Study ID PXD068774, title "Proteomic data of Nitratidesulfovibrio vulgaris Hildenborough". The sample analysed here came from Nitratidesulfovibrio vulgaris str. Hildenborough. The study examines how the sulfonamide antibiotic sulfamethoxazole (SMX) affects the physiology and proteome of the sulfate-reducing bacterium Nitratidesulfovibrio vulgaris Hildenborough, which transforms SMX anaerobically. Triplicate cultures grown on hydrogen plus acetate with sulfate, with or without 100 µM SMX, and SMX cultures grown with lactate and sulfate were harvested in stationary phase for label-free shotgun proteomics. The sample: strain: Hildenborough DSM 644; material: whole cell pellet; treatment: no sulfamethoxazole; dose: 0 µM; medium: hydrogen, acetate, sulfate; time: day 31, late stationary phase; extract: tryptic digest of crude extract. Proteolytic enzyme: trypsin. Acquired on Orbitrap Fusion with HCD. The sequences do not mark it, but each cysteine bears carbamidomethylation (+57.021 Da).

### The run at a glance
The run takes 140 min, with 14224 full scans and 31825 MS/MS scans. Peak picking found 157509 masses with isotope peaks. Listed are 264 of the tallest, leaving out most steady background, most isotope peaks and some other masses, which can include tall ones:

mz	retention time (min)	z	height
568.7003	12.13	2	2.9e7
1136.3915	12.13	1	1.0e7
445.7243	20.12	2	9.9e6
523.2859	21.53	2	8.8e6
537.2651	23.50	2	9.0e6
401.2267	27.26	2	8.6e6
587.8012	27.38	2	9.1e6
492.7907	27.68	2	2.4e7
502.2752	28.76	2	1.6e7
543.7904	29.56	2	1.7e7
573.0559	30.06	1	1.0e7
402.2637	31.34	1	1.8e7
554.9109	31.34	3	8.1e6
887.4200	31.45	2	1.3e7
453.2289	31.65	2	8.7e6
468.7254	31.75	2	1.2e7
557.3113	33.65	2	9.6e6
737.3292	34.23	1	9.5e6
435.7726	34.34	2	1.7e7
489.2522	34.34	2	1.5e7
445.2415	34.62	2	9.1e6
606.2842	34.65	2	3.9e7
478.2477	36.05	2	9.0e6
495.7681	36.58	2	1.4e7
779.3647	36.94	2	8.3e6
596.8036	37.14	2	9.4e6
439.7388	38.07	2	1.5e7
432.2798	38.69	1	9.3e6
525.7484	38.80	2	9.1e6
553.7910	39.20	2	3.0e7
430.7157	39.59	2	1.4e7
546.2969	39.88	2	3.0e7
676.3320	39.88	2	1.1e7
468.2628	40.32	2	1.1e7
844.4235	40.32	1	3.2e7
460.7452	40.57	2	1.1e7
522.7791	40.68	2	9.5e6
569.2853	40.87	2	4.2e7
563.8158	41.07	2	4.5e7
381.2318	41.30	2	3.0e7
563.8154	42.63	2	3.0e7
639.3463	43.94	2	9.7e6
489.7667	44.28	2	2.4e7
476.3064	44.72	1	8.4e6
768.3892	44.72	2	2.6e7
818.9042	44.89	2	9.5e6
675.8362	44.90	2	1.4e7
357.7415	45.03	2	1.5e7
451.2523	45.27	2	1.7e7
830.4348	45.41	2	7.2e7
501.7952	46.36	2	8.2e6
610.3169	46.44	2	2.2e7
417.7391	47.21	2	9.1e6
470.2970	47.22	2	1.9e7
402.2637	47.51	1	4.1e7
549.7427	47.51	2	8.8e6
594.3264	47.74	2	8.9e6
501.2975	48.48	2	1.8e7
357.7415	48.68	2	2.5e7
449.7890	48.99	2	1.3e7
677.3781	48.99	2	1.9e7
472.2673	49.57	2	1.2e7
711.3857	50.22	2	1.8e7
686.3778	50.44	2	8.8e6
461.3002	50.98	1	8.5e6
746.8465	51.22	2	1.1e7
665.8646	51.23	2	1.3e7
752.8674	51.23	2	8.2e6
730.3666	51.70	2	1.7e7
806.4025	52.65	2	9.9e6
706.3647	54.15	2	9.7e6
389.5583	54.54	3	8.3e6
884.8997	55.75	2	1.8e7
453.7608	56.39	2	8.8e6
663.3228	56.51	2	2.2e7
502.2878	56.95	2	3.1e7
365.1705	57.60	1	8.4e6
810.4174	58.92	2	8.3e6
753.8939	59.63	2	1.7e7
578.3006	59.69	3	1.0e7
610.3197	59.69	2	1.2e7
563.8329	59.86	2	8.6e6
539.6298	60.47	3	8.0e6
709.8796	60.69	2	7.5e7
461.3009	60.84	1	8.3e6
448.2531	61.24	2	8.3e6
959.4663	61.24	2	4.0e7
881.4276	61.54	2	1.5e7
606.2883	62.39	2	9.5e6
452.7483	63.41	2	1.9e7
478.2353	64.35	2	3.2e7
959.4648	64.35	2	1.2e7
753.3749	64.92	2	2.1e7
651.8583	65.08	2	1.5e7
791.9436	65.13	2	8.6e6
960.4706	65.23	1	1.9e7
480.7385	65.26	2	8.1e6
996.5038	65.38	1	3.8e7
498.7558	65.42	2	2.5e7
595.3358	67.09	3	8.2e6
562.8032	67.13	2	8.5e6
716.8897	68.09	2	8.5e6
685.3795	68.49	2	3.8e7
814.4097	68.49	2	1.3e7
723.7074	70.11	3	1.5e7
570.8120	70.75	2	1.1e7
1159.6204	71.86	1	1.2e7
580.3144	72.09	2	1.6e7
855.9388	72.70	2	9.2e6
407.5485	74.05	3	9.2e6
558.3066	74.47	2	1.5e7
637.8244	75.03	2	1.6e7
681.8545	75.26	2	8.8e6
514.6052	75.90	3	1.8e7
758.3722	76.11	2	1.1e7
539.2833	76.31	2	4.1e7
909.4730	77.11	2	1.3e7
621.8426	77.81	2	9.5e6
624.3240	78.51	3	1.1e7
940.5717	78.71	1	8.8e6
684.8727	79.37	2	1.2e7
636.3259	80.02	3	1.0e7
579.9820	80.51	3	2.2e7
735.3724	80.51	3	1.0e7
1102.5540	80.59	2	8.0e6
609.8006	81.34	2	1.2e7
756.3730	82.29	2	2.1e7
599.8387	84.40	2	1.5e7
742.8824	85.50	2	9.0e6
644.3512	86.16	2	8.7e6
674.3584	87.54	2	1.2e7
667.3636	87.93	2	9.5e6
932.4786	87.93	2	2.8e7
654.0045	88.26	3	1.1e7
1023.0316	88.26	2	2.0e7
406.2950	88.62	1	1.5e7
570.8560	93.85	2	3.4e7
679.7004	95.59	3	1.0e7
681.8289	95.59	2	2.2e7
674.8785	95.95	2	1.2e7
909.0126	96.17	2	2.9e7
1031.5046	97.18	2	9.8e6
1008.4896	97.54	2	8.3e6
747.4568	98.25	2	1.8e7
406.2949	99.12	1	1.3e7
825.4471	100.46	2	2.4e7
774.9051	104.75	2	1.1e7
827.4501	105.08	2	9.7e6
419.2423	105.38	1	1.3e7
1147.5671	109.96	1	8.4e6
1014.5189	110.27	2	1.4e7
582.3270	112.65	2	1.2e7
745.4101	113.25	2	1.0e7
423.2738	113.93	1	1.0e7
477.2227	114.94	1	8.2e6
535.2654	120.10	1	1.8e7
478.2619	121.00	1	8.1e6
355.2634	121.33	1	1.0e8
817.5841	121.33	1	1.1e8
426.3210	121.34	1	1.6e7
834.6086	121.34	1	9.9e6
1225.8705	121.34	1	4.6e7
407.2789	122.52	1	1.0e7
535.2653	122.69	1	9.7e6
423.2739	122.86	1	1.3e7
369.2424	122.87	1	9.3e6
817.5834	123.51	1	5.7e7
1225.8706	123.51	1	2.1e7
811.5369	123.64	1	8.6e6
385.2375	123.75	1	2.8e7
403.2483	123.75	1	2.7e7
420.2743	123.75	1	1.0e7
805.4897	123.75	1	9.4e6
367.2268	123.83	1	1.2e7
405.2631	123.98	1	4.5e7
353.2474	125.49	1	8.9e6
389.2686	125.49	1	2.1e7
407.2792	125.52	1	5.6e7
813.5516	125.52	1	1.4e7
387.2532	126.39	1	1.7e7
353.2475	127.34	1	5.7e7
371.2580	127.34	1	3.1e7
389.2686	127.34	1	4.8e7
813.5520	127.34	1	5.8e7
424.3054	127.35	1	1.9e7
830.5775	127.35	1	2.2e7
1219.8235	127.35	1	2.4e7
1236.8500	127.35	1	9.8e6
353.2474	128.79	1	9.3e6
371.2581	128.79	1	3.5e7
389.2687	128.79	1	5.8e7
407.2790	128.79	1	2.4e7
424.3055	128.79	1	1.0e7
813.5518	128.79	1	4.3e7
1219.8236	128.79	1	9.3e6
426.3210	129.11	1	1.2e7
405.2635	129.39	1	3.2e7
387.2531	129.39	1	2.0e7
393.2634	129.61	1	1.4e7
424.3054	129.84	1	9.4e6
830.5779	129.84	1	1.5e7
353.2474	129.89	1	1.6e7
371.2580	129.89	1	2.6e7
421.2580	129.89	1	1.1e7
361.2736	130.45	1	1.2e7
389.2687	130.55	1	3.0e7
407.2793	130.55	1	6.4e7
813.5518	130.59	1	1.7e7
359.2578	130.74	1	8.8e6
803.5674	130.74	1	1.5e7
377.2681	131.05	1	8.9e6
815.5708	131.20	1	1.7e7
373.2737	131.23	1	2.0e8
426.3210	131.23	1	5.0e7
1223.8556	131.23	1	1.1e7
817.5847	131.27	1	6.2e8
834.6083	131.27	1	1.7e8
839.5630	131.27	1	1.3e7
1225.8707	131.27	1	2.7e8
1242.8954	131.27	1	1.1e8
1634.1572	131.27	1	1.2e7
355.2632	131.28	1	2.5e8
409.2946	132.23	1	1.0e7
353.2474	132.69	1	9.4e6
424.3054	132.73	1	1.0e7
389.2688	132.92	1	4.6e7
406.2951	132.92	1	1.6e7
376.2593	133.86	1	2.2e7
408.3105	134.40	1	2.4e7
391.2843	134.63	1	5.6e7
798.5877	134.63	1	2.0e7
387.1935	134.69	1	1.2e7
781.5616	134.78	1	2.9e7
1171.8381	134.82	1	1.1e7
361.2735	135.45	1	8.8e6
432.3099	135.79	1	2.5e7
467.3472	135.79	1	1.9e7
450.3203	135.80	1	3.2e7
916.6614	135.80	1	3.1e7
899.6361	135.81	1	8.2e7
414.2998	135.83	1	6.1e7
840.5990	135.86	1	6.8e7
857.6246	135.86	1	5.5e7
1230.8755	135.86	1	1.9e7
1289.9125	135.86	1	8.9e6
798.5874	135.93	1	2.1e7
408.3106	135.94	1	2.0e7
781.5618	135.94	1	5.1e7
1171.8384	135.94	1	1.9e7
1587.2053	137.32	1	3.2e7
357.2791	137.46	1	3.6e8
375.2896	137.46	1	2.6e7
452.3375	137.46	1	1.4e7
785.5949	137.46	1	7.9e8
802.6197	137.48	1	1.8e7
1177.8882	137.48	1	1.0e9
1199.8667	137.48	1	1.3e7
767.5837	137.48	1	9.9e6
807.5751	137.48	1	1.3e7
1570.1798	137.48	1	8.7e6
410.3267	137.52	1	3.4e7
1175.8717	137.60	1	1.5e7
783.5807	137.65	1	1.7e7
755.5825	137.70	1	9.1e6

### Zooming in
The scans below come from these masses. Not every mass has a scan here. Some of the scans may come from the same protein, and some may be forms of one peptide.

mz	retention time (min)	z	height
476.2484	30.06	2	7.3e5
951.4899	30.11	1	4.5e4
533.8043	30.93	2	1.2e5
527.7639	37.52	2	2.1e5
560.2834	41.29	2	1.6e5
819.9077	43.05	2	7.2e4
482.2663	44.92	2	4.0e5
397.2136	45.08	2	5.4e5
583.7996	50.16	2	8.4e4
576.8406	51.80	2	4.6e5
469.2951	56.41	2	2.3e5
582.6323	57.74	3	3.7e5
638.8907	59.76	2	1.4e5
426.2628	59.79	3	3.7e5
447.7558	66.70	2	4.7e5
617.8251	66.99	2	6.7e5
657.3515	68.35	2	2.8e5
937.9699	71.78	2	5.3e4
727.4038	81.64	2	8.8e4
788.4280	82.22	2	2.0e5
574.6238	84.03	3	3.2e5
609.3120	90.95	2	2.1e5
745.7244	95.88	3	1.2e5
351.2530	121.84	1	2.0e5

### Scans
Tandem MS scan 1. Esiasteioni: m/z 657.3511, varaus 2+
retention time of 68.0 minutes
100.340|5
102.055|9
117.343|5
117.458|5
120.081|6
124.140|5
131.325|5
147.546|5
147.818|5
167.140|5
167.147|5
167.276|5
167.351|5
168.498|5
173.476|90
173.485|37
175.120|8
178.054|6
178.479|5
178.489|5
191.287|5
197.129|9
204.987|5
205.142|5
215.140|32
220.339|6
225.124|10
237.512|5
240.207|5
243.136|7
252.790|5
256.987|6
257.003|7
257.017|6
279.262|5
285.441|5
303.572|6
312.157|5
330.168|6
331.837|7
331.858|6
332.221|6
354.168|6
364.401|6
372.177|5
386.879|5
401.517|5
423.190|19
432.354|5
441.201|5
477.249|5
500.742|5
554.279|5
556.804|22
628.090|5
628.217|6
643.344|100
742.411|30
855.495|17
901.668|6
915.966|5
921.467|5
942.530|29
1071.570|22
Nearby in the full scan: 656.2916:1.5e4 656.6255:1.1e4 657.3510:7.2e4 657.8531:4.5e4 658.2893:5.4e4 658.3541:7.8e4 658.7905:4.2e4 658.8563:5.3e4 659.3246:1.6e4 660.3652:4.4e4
Labelled peaks: 175.120 (y1 +R); 643.344 (y5); 742.411 (y6 +V); 855.495 (y7 +L); 942.530 (y8 +S); 1071.570 (y9 +E); 243.136 (b2 +EL); 372.177 (b3 +E); 225.124 (b2-18); 354.168 (b3-18); 441.201 (b4-18); 554.279 (b5-18); 102.055 (a1); 215.140 (a2); 197.129 (internal VP); 312.157 (internal LES-18); 330.168 (internal LES)
Shortlist:
1. ELESLVPELER, confident, 99%
From: Phenylalanine--tRNA ligase alpha subunit (pheS, Q728R9)

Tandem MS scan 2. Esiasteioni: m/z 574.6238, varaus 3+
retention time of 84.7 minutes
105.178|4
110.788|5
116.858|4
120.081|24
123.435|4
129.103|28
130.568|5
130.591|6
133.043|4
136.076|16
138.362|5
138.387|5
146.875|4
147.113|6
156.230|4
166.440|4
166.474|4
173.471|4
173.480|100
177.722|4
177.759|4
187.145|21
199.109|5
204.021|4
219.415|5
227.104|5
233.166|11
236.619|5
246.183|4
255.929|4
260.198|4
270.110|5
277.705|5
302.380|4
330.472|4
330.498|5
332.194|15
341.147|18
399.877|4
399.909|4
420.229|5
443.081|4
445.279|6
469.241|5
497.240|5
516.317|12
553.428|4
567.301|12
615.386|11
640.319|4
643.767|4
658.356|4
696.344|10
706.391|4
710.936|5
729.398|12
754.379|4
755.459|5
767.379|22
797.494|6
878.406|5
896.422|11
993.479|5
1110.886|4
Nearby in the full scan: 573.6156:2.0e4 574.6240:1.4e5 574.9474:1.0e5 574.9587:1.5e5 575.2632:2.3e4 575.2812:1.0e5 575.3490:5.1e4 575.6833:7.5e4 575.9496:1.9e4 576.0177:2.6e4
Labelled peaks: 147.113 (y1 +K); 260.198 (y2 +I); 420.229 (y3 +C); 567.301 (y4 +F); 696.344 (y5 +E); 767.379 (y6 +A); 896.422 (y7 +E); 993.479 (y8 +P); 497.240 (y8^2); 658.356 (b6); 729.398 (b7 +A); 129.103 (y1-18); 878.406 (y7-18); 469.241 (b9-18^2); 233.166 (a2); 270.110 (internal PGD); 341.147 (internal PGDA); 120.081 (immonium F); 133.043 (immonium C(cam))
Shortlist:
1. FLKPGDAPEAEFCIK, confident, 99%
From: Desulfoferrodoxin (dfx, P20418)

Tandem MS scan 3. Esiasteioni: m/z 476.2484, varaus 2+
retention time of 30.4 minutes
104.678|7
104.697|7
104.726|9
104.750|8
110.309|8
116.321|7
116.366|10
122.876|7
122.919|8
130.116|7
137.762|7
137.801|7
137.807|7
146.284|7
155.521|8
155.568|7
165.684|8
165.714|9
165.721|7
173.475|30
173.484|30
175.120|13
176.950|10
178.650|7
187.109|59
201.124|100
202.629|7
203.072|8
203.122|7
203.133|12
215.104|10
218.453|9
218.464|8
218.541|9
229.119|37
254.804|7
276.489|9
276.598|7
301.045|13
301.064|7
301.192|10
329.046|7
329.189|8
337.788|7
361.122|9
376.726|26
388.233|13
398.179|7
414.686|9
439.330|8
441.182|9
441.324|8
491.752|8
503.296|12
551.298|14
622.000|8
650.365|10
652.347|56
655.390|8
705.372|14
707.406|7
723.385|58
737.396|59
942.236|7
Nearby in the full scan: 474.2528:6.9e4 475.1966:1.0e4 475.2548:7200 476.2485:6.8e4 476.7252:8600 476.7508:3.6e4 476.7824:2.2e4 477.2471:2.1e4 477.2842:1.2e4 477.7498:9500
Labelled peaks: 175.120 (y1 +R); 388.233 (y4 +AAA); 551.298 (y5 +Y); 652.347 (y6 +T); 723.385 (y7 +A); 229.119 (b2 +DL); 705.372 (y7-18); 201.124 (a2)
Shortlist:
1. DLATYAAAR, fairly confident, 95%
From: Adenine deaminase (ade, Q72EX7)

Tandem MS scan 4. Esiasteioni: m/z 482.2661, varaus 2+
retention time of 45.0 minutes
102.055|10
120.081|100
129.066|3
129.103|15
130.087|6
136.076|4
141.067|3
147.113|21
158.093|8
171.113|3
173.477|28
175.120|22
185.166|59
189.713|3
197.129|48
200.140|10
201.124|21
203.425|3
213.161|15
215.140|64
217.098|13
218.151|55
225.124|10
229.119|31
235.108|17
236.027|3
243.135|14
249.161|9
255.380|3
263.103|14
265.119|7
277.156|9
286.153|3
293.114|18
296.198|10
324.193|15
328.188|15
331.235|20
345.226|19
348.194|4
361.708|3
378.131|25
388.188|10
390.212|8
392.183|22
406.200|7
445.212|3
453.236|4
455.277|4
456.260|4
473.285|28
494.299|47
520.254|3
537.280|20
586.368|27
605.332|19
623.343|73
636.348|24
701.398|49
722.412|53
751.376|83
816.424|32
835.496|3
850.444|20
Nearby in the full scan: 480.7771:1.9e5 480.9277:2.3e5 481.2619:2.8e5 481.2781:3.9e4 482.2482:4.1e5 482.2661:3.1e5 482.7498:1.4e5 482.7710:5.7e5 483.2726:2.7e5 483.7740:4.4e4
Labelled peaks: 175.120 (y1 +R); 390.212 (y3 +SQ); 537.280 (y4 +F); 636.348 (y5 +V); 751.376 (y6 +D); 850.444 (y7 +V); 213.161 (b2 +IV); 328.188 (b3 +D); 158.093 (y1-17); 286.153 (y2-17); 520.254 (y4-17); 185.166 (a2); 120.081 (immonium F)
Shortlist:
1. IVDVFSQR, confident, 99%
From: Adenine deaminase (ade, Q72EX7)
Apparently also in the isolation window: ELVEYIAK [z=2] - 147.113 (y1); 218.151 (y2); 243.135 (b2); 331.235 (y3); 494.299 (y4); 623.343 (y5); 722.412 (y6); 835.496 (y7)

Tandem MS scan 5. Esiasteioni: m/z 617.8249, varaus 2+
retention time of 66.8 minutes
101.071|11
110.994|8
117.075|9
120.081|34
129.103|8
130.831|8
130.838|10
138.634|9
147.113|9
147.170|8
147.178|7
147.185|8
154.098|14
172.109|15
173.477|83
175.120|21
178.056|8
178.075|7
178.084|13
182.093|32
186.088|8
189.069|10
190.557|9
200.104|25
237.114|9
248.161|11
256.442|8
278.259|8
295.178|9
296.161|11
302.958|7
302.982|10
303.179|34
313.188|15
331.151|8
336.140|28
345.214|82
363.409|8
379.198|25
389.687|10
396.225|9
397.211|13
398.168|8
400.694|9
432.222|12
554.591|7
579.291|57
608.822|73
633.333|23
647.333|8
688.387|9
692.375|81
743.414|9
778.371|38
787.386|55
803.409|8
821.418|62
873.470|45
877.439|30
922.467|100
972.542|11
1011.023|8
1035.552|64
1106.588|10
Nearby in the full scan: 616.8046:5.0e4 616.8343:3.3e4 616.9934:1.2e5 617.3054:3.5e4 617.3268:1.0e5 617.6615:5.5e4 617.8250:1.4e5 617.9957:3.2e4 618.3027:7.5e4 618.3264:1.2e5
Labelled peaks: 175.120 (y1 +R); 303.179 (y2 +Q); 432.222 (y3 +E); 579.291 (y4 +F); 692.375 (y5 +L); 821.418 (y6 +E); 922.467 (y7 +T); 1035.552 (y8 +L); 1106.588 (y9 +A); 200.104 (b2 +QA); 313.188 (b3 +L); 803.409 (y6-18); 182.093 (b2-18); 295.178 (b3-18); 296.161 (b3-17); 396.225 (b4-18); 397.211 (b4-17); 101.071 (a1); 172.109 (a2); 608.822 (p-18^2); 120.081 (immonium F)
Shortlist:
1. QALTELFEQR, confident, 99%
From: Phenylalanine--tRNA ligase alpha subunit (pheS, Q728R9)
Apparently also in the isolation window: MPHVQGQVVGGATEIPTK [z=3] - 147.113 (y1); 248.161 (y2); 345.214 (y3); 688.387 (y6); 778.371 (b7); 873.470 (y9); 877.439 (b8); 972.542 (y10)

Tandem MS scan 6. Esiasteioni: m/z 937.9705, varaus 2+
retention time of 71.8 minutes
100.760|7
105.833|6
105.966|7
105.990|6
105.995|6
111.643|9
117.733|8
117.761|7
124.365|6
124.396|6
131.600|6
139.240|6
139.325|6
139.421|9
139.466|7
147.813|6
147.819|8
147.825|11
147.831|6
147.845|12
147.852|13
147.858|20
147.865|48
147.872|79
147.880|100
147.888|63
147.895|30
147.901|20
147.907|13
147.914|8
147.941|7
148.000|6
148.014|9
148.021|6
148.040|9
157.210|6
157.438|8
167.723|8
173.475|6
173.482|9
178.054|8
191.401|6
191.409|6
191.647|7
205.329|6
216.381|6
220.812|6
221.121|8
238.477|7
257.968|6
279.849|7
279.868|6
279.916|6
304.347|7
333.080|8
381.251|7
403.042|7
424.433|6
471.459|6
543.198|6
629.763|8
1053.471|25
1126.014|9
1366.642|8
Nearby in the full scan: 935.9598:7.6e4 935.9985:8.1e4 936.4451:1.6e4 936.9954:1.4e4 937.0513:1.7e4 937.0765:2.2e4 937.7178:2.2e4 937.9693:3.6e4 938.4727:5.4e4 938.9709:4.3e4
Labelled peaks: 1053.471 (y9); 1366.642 (y12 +IAE); 381.251 (b4)
Shortlist:
1. VPLAQIAEPEYGMETAR, tentative, 60%
2. other, tentative, 40%
From: AcrB/AcrD/AcrF family protein (DVU_0059, Q72G04), if the peptide is right

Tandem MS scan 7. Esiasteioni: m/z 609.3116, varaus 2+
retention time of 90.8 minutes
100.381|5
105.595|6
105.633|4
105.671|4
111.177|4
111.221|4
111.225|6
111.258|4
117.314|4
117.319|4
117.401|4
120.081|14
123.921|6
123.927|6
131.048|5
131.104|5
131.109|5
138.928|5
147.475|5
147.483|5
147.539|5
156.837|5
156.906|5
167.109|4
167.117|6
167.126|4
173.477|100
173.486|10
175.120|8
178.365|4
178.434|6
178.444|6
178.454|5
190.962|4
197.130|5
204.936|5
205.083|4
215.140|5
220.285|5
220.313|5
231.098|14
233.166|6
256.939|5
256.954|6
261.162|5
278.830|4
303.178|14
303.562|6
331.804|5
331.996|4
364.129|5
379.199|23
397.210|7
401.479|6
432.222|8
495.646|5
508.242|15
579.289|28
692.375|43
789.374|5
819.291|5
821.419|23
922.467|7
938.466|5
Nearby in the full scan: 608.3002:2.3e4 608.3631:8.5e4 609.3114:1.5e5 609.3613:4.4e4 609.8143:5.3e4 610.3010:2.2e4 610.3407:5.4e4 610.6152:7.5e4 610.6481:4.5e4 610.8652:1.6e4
Compared with scan 5, the neutral mass is about 17.03 Da lighter. Recurring here: that scan's y1, y2, y3, y4, y5, y6 and y7.
Labelled peaks: 175.120 (y1 +R); 303.178 (y2 +Q); 432.222 (y3 +E); 579.289 (y4 +F); 692.375 (y5 +L); 821.419 (y6 +E); 922.467 (y7 +T); 397.210 (b4); 379.199 (b4-18); 508.242 (b5-18); 120.081 (immonium F)
Shortlist:
1. (pyro)-QALTELFEQR, confident, 99%
From: Phenylalanine--tRNA ligase alpha subunit (pheS, Q728R9)

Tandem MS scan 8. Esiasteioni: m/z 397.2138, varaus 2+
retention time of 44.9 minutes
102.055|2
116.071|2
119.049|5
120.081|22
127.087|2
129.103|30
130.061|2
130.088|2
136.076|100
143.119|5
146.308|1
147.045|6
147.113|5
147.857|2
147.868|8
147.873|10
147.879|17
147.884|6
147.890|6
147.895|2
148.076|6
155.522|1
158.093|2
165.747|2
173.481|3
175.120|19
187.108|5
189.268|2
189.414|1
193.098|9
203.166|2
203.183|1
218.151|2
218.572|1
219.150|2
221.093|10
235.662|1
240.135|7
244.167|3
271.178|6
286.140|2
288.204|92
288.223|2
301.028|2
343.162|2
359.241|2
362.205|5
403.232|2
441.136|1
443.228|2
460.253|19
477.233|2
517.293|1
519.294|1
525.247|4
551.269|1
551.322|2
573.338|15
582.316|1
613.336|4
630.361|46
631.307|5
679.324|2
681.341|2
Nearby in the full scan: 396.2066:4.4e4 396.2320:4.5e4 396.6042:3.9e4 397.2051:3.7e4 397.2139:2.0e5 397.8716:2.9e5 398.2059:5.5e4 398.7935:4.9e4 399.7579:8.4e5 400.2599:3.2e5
Labelled peaks: 175.120 (y1 +R); 288.204 (y2 +L); 403.232 (y3 +D); 460.253 (y4 +G); 573.338 (y5 +I); 630.361 (y6 +G); 221.093 (b2 +YG); 158.093 (y1-17); 271.178 (y2-17); 443.228 (y4-17); 613.336 (y6-17); 193.098 (a2); 286.140 (internal IGD); 343.162 (internal GIGD); 136.076 (immonium Y)
Shortlist:
1. YGIGDLR, confident, 99%
From: Phenylalanine--tRNA ligase alpha subunit (pheS, Q728R9)

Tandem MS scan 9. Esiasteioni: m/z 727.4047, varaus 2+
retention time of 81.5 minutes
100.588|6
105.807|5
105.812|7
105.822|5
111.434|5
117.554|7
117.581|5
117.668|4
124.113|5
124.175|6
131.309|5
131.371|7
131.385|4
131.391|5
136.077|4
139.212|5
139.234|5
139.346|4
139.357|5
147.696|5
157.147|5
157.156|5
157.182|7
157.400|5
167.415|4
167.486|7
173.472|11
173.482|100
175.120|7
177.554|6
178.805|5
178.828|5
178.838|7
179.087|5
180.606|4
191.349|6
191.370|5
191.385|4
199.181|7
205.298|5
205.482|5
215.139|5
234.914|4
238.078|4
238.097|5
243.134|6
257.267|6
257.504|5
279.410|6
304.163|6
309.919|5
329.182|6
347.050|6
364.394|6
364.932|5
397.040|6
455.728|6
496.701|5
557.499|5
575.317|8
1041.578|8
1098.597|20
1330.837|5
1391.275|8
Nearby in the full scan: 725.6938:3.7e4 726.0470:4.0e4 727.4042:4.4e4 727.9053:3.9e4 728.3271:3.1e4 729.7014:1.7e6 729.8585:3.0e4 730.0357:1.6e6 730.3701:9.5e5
Labelled peaks: 175.120 (y1 +R); 304.163 (y2 +E); 575.317 (y5 +ALS); 1041.578 (y9); 1098.597 (y10 +G); 243.134 (b2 +EL); 215.139 (a2)
Shortlist:
1. ELIGPLQQALSER, fairly confident, 90%
From: AcrB/AcrD/AcrF family protein (DVU_0059, Q72G04)

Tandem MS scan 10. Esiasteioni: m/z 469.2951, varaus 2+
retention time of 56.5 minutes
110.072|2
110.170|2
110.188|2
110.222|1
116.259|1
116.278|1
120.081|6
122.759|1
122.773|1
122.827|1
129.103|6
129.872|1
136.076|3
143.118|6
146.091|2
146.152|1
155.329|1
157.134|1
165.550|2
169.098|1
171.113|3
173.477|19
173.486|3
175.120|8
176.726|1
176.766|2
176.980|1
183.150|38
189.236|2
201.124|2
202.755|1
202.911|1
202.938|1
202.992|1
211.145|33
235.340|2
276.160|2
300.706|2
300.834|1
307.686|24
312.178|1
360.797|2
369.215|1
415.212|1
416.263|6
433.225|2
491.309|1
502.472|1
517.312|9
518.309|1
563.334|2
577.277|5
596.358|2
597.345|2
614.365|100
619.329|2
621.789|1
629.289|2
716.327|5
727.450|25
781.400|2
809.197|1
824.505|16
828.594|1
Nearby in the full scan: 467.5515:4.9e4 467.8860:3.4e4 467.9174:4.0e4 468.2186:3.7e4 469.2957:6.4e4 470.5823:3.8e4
Labelled peaks: 175.120 (y1 +R); 416.263 (y4 +GLA); 517.312 (y5 +T); 614.365 (y6 +P); 307.686 (y6^2); 727.450 (y7 +L); 824.505 (y8 +P); 211.145 (b2 +LP); 596.358 (y6-18); 183.150 (a2); 143.118 (internal GL-28); 171.113 (internal GL); 369.215 (internal LPTG)
Shortlist:
1. LPLPTGLAR, confident, 99%
From: Adenine deaminase (ade, Q72EX7)

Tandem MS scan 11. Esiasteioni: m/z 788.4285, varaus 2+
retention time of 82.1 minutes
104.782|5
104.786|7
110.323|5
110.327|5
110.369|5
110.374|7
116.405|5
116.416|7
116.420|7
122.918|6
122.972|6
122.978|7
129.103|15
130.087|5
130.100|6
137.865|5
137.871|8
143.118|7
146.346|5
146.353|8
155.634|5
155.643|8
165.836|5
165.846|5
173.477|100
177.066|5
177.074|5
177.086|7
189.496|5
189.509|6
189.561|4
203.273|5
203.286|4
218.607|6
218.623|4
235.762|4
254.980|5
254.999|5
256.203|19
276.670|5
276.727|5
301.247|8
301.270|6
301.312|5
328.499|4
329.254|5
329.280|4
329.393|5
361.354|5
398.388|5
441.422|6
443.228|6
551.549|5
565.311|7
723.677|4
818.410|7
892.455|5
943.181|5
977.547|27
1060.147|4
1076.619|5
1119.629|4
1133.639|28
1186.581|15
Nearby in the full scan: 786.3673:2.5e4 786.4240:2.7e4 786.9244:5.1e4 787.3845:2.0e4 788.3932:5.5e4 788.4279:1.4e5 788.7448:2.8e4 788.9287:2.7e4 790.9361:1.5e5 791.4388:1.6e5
Labelled peaks: 565.311 (y5); 977.547 (y9); 1076.619 (y10 +V); 1133.639 (y11 +G); 443.228 (b5)
Shortlist:
1. ATGNVGVGIIEGYGLR, fairly confident, 90%
From: Adenine deaminase (ade, Q72EX7)

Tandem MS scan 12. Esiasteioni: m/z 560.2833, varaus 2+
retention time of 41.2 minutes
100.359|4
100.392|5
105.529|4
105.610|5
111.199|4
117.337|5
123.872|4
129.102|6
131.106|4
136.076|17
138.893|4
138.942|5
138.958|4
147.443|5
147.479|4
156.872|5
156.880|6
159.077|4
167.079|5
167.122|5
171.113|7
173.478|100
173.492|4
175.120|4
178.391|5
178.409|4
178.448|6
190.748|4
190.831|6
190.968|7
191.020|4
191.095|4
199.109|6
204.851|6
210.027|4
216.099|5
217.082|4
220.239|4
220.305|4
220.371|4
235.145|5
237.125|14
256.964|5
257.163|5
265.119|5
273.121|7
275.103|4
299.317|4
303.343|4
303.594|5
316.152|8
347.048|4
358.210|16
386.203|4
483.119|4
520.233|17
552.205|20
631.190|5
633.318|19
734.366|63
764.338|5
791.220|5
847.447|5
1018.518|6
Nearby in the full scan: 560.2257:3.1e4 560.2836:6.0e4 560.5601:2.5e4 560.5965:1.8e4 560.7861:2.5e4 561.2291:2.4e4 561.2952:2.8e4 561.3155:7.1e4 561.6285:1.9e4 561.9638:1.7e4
Labelled peaks: 175.120 (y1 +R); 520.233 (y5); 633.318 (y6 +L); 734.366 (y7 +T); 847.447 (y8 +I); 1018.518 (y11 +GGG); 159.077 (b2 +TG); 216.099 (b3 +G); 273.121 (b4 +G); 386.203 (b5 +I); 358.210 (a5)
Shortlist:
1. TGGGITLCAGGR, confident, 99%
From: Adenine deaminase (ade, Q72EX7)

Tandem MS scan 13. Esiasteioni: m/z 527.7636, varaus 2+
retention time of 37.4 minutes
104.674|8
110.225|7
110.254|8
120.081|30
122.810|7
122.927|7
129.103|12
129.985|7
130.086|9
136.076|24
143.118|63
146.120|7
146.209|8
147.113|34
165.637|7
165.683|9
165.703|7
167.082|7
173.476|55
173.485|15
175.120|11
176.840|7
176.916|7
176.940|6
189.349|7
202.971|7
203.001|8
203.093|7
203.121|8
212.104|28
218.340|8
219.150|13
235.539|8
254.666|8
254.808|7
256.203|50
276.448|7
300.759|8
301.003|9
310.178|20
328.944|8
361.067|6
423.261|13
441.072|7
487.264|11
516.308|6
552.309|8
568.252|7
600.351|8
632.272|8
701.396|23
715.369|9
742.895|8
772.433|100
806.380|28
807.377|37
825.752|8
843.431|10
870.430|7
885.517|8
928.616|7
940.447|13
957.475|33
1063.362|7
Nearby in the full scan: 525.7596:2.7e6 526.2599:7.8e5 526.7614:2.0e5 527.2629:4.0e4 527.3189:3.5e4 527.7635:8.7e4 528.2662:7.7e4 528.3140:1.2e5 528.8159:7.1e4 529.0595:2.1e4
Labelled peaks: 147.113 (y1 +K); 310.178 (y2 +Y); 423.261 (y3 +I); 552.309 (y4 +E); 715.369 (y5 +Y); 843.431 (y6 +Q); 957.475 (y7 +N); 212.104 (b2 +PN); 632.272 (b5 +QYE); 129.103 (y1-18); 130.086 (y1-17); 940.447 (y7-17); 136.076 (immonium Y)
Shortlist:
1. PNQYEIYK, confident, 99%
From: Desulfoferrodoxin (dfx, P20418)

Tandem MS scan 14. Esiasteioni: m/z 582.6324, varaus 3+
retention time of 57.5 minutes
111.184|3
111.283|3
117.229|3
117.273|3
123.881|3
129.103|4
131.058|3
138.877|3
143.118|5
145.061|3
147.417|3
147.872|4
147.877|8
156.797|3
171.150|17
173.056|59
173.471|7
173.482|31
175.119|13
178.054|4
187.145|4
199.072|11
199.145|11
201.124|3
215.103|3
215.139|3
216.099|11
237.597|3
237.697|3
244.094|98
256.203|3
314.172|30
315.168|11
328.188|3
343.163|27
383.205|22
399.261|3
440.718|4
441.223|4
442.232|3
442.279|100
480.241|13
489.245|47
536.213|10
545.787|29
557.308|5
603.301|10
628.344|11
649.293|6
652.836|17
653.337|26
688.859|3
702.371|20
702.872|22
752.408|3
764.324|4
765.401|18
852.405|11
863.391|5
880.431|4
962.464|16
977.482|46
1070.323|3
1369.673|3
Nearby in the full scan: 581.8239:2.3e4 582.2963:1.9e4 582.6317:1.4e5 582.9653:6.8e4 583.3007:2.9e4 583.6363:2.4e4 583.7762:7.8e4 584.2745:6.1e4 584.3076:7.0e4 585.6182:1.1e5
Labelled peaks: 175.119 (y1 +R); 442.279 (y4 +PAV); 557.308 (y5 +D); 628.344 (y6 +A); 765.401 (y7 +H); 383.205 (y7^2); 880.431 (y8 +D); 440.718 (y8^2); 977.482 (y9 +P); 489.245 (y9^2); 545.787 (y10^2 +L); 603.301 (y11^2 +D); 652.836 (y12^2 +V); 702.371 (y13^2 +V); 173.056 (b2 +DG); 244.094 (b3 +A); 343.163 (b4 +V); 442.232 (b5 +V); 480.241 (y9-18^2); 145.061 (a2); 216.099 (a3); 315.168 (a4); 171.150 (internal VV-28); 199.145 (internal VV); 215.103 (internal VD); 314.172 (internal VVD); 328.188 (internal VDL); 536.213 (internal PDHAD); 441.223 (y8^2 iso1); 653.337 (y12^2 iso1); 702.872 (y13^2 iso1)
Shortlist:
1. DGAVVVDLPDHADPAVR, confident, 99%
From: Adenine deaminase (ade, Q72EX7)

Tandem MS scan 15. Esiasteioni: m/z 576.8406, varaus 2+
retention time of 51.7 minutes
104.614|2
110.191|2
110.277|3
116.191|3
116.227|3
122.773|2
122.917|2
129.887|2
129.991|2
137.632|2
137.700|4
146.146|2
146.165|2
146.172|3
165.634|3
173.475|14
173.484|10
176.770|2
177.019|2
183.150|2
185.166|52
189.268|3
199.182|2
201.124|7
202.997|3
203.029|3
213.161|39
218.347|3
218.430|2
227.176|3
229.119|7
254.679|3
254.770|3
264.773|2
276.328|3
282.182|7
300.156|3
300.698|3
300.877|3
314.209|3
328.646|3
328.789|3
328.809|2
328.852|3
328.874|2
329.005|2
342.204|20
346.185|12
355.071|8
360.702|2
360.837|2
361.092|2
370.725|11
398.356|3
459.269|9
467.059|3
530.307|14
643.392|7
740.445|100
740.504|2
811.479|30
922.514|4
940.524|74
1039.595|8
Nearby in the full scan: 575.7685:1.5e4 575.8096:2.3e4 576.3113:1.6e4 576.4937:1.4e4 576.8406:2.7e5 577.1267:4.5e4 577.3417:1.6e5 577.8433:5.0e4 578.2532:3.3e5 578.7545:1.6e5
Labelled peaks: 346.185 (y4); 459.269 (y5 +I); 530.307 (y6 +A); 643.392 (y7 +L); 740.445 (y8 +P); 370.725 (y8^2); 811.479 (y9 +A); 940.524 (y10 +E); 1039.595 (y11 +V); 213.161 (b2 +IV); 342.204 (b3 +E); 922.514 (y10-18); 185.166 (a2); 314.209 (a3); 201.124 (internal VE-28); 229.119 (internal VE); 282.182 (internal APL); 300.156 (internal VEA)
Shortlist:
1. IVEAPLAIGGGR, confident, 99%
From: Adenine deaminase (ade, Q72EX7)

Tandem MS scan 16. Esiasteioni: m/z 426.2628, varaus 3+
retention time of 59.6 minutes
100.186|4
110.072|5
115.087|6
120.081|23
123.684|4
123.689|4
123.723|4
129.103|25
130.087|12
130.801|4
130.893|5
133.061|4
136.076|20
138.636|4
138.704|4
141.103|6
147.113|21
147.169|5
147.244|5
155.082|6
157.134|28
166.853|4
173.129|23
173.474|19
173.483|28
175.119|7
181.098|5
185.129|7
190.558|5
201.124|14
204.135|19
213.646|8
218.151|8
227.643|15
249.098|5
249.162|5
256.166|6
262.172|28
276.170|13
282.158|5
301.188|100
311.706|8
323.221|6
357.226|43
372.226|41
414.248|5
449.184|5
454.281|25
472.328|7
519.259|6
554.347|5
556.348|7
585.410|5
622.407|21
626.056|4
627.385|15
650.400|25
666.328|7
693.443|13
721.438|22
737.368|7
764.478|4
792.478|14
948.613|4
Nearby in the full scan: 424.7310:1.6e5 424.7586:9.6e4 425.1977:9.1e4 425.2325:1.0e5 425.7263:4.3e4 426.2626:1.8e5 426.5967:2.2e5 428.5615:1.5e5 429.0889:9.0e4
Labelled peaks: 147.113 (y1 +K); 204.135 (y2 +G); 301.188 (y3 +P); 372.226 (y4 +A); 556.348 (y6 +AI); 627.385 (y7 +A); 201.124 (b2 +SL); 357.226 (b3 +R); 454.281 (b4 +P); 227.643 (b4^2); 276.170 (b5^2 +P); 650.400 (b6 +V); 721.438 (b7 +A); 792.478 (b8 +A); 129.103 (y1-18); 130.087 (y1-17); 173.129 (a2); 622.407 (a6); 693.443 (a7); 764.478 (a8); 155.082 (internal PG); 157.134 (internal AI-28); 185.129 (internal AI); 256.166 (internal AAI)
Shortlist:
1. SLRPPVAAIAPGK, confident, 99%
From: Phenylalanine--tRNA ligase alpha subunit (pheS, Q728R9)

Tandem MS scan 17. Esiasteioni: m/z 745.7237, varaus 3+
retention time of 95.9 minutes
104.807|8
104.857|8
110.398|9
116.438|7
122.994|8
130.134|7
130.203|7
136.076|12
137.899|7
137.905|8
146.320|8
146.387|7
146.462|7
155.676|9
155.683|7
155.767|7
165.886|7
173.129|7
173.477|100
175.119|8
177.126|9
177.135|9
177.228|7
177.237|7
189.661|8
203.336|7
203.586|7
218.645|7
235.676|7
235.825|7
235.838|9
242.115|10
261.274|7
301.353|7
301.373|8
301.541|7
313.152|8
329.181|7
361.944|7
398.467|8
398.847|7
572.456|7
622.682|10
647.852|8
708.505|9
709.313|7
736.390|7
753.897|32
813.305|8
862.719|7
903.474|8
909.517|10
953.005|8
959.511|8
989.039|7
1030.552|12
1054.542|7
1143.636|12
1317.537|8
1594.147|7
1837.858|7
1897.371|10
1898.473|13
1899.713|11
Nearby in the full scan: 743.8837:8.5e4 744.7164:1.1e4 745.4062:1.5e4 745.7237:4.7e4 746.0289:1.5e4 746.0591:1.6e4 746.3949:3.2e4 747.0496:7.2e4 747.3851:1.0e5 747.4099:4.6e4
Labelled peaks: 175.119 (y1 +R); 959.511 (y9); 1030.552 (y10 +A); 1143.636 (y11 +I); 753.897 (y14^2 +PHE); 903.474 (y17^2 +IAD); 953.005 (y18^2 +V); 242.115 (b3-18); 313.152 (b4-18); 736.390 (b15-18^2)
Shortlist:
1. GTTAVIADPHEIANVCGLAGLR, fairly confident, 90%
From: Adenine deaminase (ade, Q72EX7)

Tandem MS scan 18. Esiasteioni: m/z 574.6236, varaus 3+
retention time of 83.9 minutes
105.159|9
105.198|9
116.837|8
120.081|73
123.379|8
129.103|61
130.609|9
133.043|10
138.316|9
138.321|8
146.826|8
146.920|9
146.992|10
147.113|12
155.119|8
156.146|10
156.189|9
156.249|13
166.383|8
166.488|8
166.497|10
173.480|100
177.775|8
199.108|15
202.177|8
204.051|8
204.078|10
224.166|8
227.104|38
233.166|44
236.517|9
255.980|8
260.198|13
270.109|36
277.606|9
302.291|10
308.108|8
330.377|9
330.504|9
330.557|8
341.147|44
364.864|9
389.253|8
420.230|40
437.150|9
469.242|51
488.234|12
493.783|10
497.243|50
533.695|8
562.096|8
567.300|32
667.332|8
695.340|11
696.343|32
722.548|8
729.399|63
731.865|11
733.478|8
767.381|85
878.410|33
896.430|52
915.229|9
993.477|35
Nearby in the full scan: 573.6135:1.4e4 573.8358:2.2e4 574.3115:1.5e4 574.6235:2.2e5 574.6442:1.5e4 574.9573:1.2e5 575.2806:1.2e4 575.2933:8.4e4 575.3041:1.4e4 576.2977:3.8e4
Same precursor as scan 2. Shared peaks include scan 2's y2, y3, y4, y5, y6, y7, y8 and y8^2.
Labelled peaks: 147.113 (y1 +K); 260.198 (y2 +I); 420.230 (y3 +C); 567.300 (y4 +F); 696.343 (y5 +E); 767.381 (y6 +A); 896.430 (y7 +E); 993.477 (y8 +P); 497.243 (y8^2); 389.253 (b3 +FLK); 729.399 (b7); 129.103 (y1-18); 878.410 (y7-18); 488.234 (y8-18^2); 469.242 (b9-18^2); 233.166 (a2); 199.108 (internal PE-28); 227.104 (internal PE); 270.109 (internal PGD); 308.108 (internal FC); 341.147 (internal PGDA); 437.150 (internal EFC); 120.081 (immonium F); 133.043 (immonium C(cam))
Shortlist:
1. FLKPGDAPEAEFCIK, confident, 99%
From: Desulfoferrodoxin (dfx, P20418)

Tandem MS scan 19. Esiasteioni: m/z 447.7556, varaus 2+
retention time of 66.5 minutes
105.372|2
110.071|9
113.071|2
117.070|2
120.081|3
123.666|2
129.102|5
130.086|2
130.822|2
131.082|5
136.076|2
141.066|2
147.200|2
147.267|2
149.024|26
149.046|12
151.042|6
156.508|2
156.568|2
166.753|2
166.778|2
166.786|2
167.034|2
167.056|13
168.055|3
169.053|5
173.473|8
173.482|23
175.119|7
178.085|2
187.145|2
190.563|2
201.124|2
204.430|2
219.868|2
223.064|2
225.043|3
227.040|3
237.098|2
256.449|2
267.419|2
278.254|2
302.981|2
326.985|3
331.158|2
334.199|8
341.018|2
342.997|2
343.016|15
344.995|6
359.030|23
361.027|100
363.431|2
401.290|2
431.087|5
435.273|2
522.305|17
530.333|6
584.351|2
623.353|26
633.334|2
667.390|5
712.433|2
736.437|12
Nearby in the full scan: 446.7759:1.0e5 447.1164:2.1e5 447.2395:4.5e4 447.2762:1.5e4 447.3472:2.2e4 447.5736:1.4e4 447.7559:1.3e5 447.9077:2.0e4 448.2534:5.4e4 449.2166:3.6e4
Labelled peaks: 175.119 (y1 +R); 435.273 (y3 +FL); 522.305 (y4 +S); 623.353 (y5 +T); 736.437 (y6 +L); 141.066 (b2-18); 131.082 (a2); 120.081 (immonium F)
Shortlist:
1. GTLTSFLR, confident, 99%
From: Phenylalanine--tRNA ligase alpha subunit (pheS, Q728R9)

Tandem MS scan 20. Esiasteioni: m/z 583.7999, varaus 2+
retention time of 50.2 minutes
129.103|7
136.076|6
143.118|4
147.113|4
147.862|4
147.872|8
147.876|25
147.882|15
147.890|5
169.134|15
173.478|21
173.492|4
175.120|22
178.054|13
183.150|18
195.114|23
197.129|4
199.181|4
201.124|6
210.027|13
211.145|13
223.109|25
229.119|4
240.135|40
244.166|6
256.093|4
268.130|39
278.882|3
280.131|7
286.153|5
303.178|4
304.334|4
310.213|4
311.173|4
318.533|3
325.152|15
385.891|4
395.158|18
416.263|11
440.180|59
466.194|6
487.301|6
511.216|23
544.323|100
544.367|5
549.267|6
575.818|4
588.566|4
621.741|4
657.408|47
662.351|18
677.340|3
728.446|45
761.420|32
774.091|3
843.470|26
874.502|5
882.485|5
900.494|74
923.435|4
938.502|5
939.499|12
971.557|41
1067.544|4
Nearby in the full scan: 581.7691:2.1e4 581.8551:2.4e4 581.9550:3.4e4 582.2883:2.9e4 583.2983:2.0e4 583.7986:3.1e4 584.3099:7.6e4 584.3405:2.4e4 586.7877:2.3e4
Labelled peaks: 175.120 (y1 +R); 303.178 (y3 +AG); 416.263 (y4 +L); 201.124 (b2 +TV); 286.153 (y3-17)
Shortlist:
1. TVDGHSPGLAGR, fairly confident, 90%
From: Adenine deaminase (ade, Q72EX7)
Apparently also in the isolation window: PVPIVIESTGR [z=2] - 197.129 (b2); 549.267 (y5); 662.351 (y6); 761.420 (y7); 874.502 (y8); 971.557 (y9)

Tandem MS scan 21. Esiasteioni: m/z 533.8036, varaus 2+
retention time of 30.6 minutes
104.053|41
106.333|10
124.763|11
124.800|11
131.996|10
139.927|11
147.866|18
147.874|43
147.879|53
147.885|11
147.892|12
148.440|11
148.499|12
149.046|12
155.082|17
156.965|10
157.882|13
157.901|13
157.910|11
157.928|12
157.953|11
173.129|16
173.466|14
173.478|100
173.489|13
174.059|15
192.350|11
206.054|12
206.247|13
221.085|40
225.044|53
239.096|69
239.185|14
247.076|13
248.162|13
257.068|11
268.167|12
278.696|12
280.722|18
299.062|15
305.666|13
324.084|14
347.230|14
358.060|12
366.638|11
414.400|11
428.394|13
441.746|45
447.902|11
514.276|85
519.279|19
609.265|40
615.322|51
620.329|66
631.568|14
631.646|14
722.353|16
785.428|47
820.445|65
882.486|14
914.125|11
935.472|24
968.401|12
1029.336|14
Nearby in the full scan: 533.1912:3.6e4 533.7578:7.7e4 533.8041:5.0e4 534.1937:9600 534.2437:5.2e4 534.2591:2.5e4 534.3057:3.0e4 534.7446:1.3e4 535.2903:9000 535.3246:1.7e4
Labelled peaks: 514.276 (y5); 615.322 (y6 +T); 785.428 (y8 +GI); 882.486 (y9 +P); 441.746 (y9^2)
Shortlist:
1. LAPGITPGNAR, fairly confident, 90%
From: Adenine deaminase (ade, Q72EX7)

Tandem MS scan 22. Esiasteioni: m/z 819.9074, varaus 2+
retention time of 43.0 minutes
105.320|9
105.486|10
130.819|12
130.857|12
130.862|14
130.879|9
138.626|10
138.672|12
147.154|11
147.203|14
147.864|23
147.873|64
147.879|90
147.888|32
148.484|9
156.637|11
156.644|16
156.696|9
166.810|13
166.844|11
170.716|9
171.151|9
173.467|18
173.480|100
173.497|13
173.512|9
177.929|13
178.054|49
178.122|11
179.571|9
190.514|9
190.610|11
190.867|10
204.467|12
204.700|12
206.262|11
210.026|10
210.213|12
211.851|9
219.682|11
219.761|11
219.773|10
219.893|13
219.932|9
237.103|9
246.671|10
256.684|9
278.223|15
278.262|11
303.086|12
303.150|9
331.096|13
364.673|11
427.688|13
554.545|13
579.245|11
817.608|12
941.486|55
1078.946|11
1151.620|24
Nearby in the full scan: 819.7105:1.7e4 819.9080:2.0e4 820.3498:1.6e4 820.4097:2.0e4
Labelled peaks: 941.486 (y10); 1151.620 (y12 +PL)
Shortlist:
1. AEEGTPLPAINDAGAGR, tentative, 60%
2. other, tentative, 40%
From: AcrB/AcrD/AcrF family protein (DVU_0059, Q72G04), if the peptide is right

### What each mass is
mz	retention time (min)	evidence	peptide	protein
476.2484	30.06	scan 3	DLATYAAAR	ade
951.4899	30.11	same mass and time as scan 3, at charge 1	DLATYAAAR	ade
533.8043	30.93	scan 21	LAPGITPGNAR	ade
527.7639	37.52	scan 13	PNQYEIYK	dfx
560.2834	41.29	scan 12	TGGGITLCAGGR	ade
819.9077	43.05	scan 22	AEEGTPLPAINDAGAGR (uncertain)	AcrB/AcrD/AcrF family protein (Q72G04), if the peptide is right
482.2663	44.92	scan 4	IVDVFSQR	ade
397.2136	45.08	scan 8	YGIGDLR	pheS
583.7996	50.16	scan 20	TVDGHSPGLAGR	ade
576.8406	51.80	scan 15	IVEAPLAIGGGR	ade
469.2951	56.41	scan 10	LPLPTGLAR	ade
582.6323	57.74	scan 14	DGAVVVDLPDHADPAVR	ade
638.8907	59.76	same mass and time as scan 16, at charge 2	SLRPPVAAIAPGK	pheS
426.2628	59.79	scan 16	SLRPPVAAIAPGK	pheS
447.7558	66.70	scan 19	GTLTSFLR	pheS
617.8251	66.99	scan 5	QALTELFEQR	pheS
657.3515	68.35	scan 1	ELESLVPELER	pheS
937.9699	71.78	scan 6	VPLAQIAEPEYGMETAR (uncertain)	AcrB/AcrD/AcrF family protein (Q72G04), if the peptide is right
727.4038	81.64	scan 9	ELIGPLQQALSER	AcrB/AcrD/AcrF family protein (Q72G04)
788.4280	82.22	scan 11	ATGNVGVGIIEGYGLR	ade
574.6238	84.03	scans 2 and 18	FLKPGDAPEAEFCIK	dfx
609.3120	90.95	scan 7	(pyro)-QALTELFEQR	pheS
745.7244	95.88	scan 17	GTTAVIADPHEIANVCGLAGLR	ade
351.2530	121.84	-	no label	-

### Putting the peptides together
- Scans 1, 5, 7, 8, 16 and 19: 5 peptides of Phenylalanine--tRNA ligase alpha subunit (pheS, Q728R9). These scans cover residues 6-16, 68-77, 181-193, 226-233 and 325-331 of its 345 residues.
- Scans 2, 13 and 18: 2 peptides of Desulfoferrodoxin (dfx, P20418). These scans cover residues 2-9 and 92-106 of its 126 residues.
- Scans 3, 4, 10, 11, 12, 14, 15, 17, 20 and 21: 10 peptides of Adenine deaminase (ade, Q72EX7). These scans cover residues 29-48, 97-118, 197-217, 254-264, 353-369, 384-392, 435-450 and 485-496 of its 575 residues.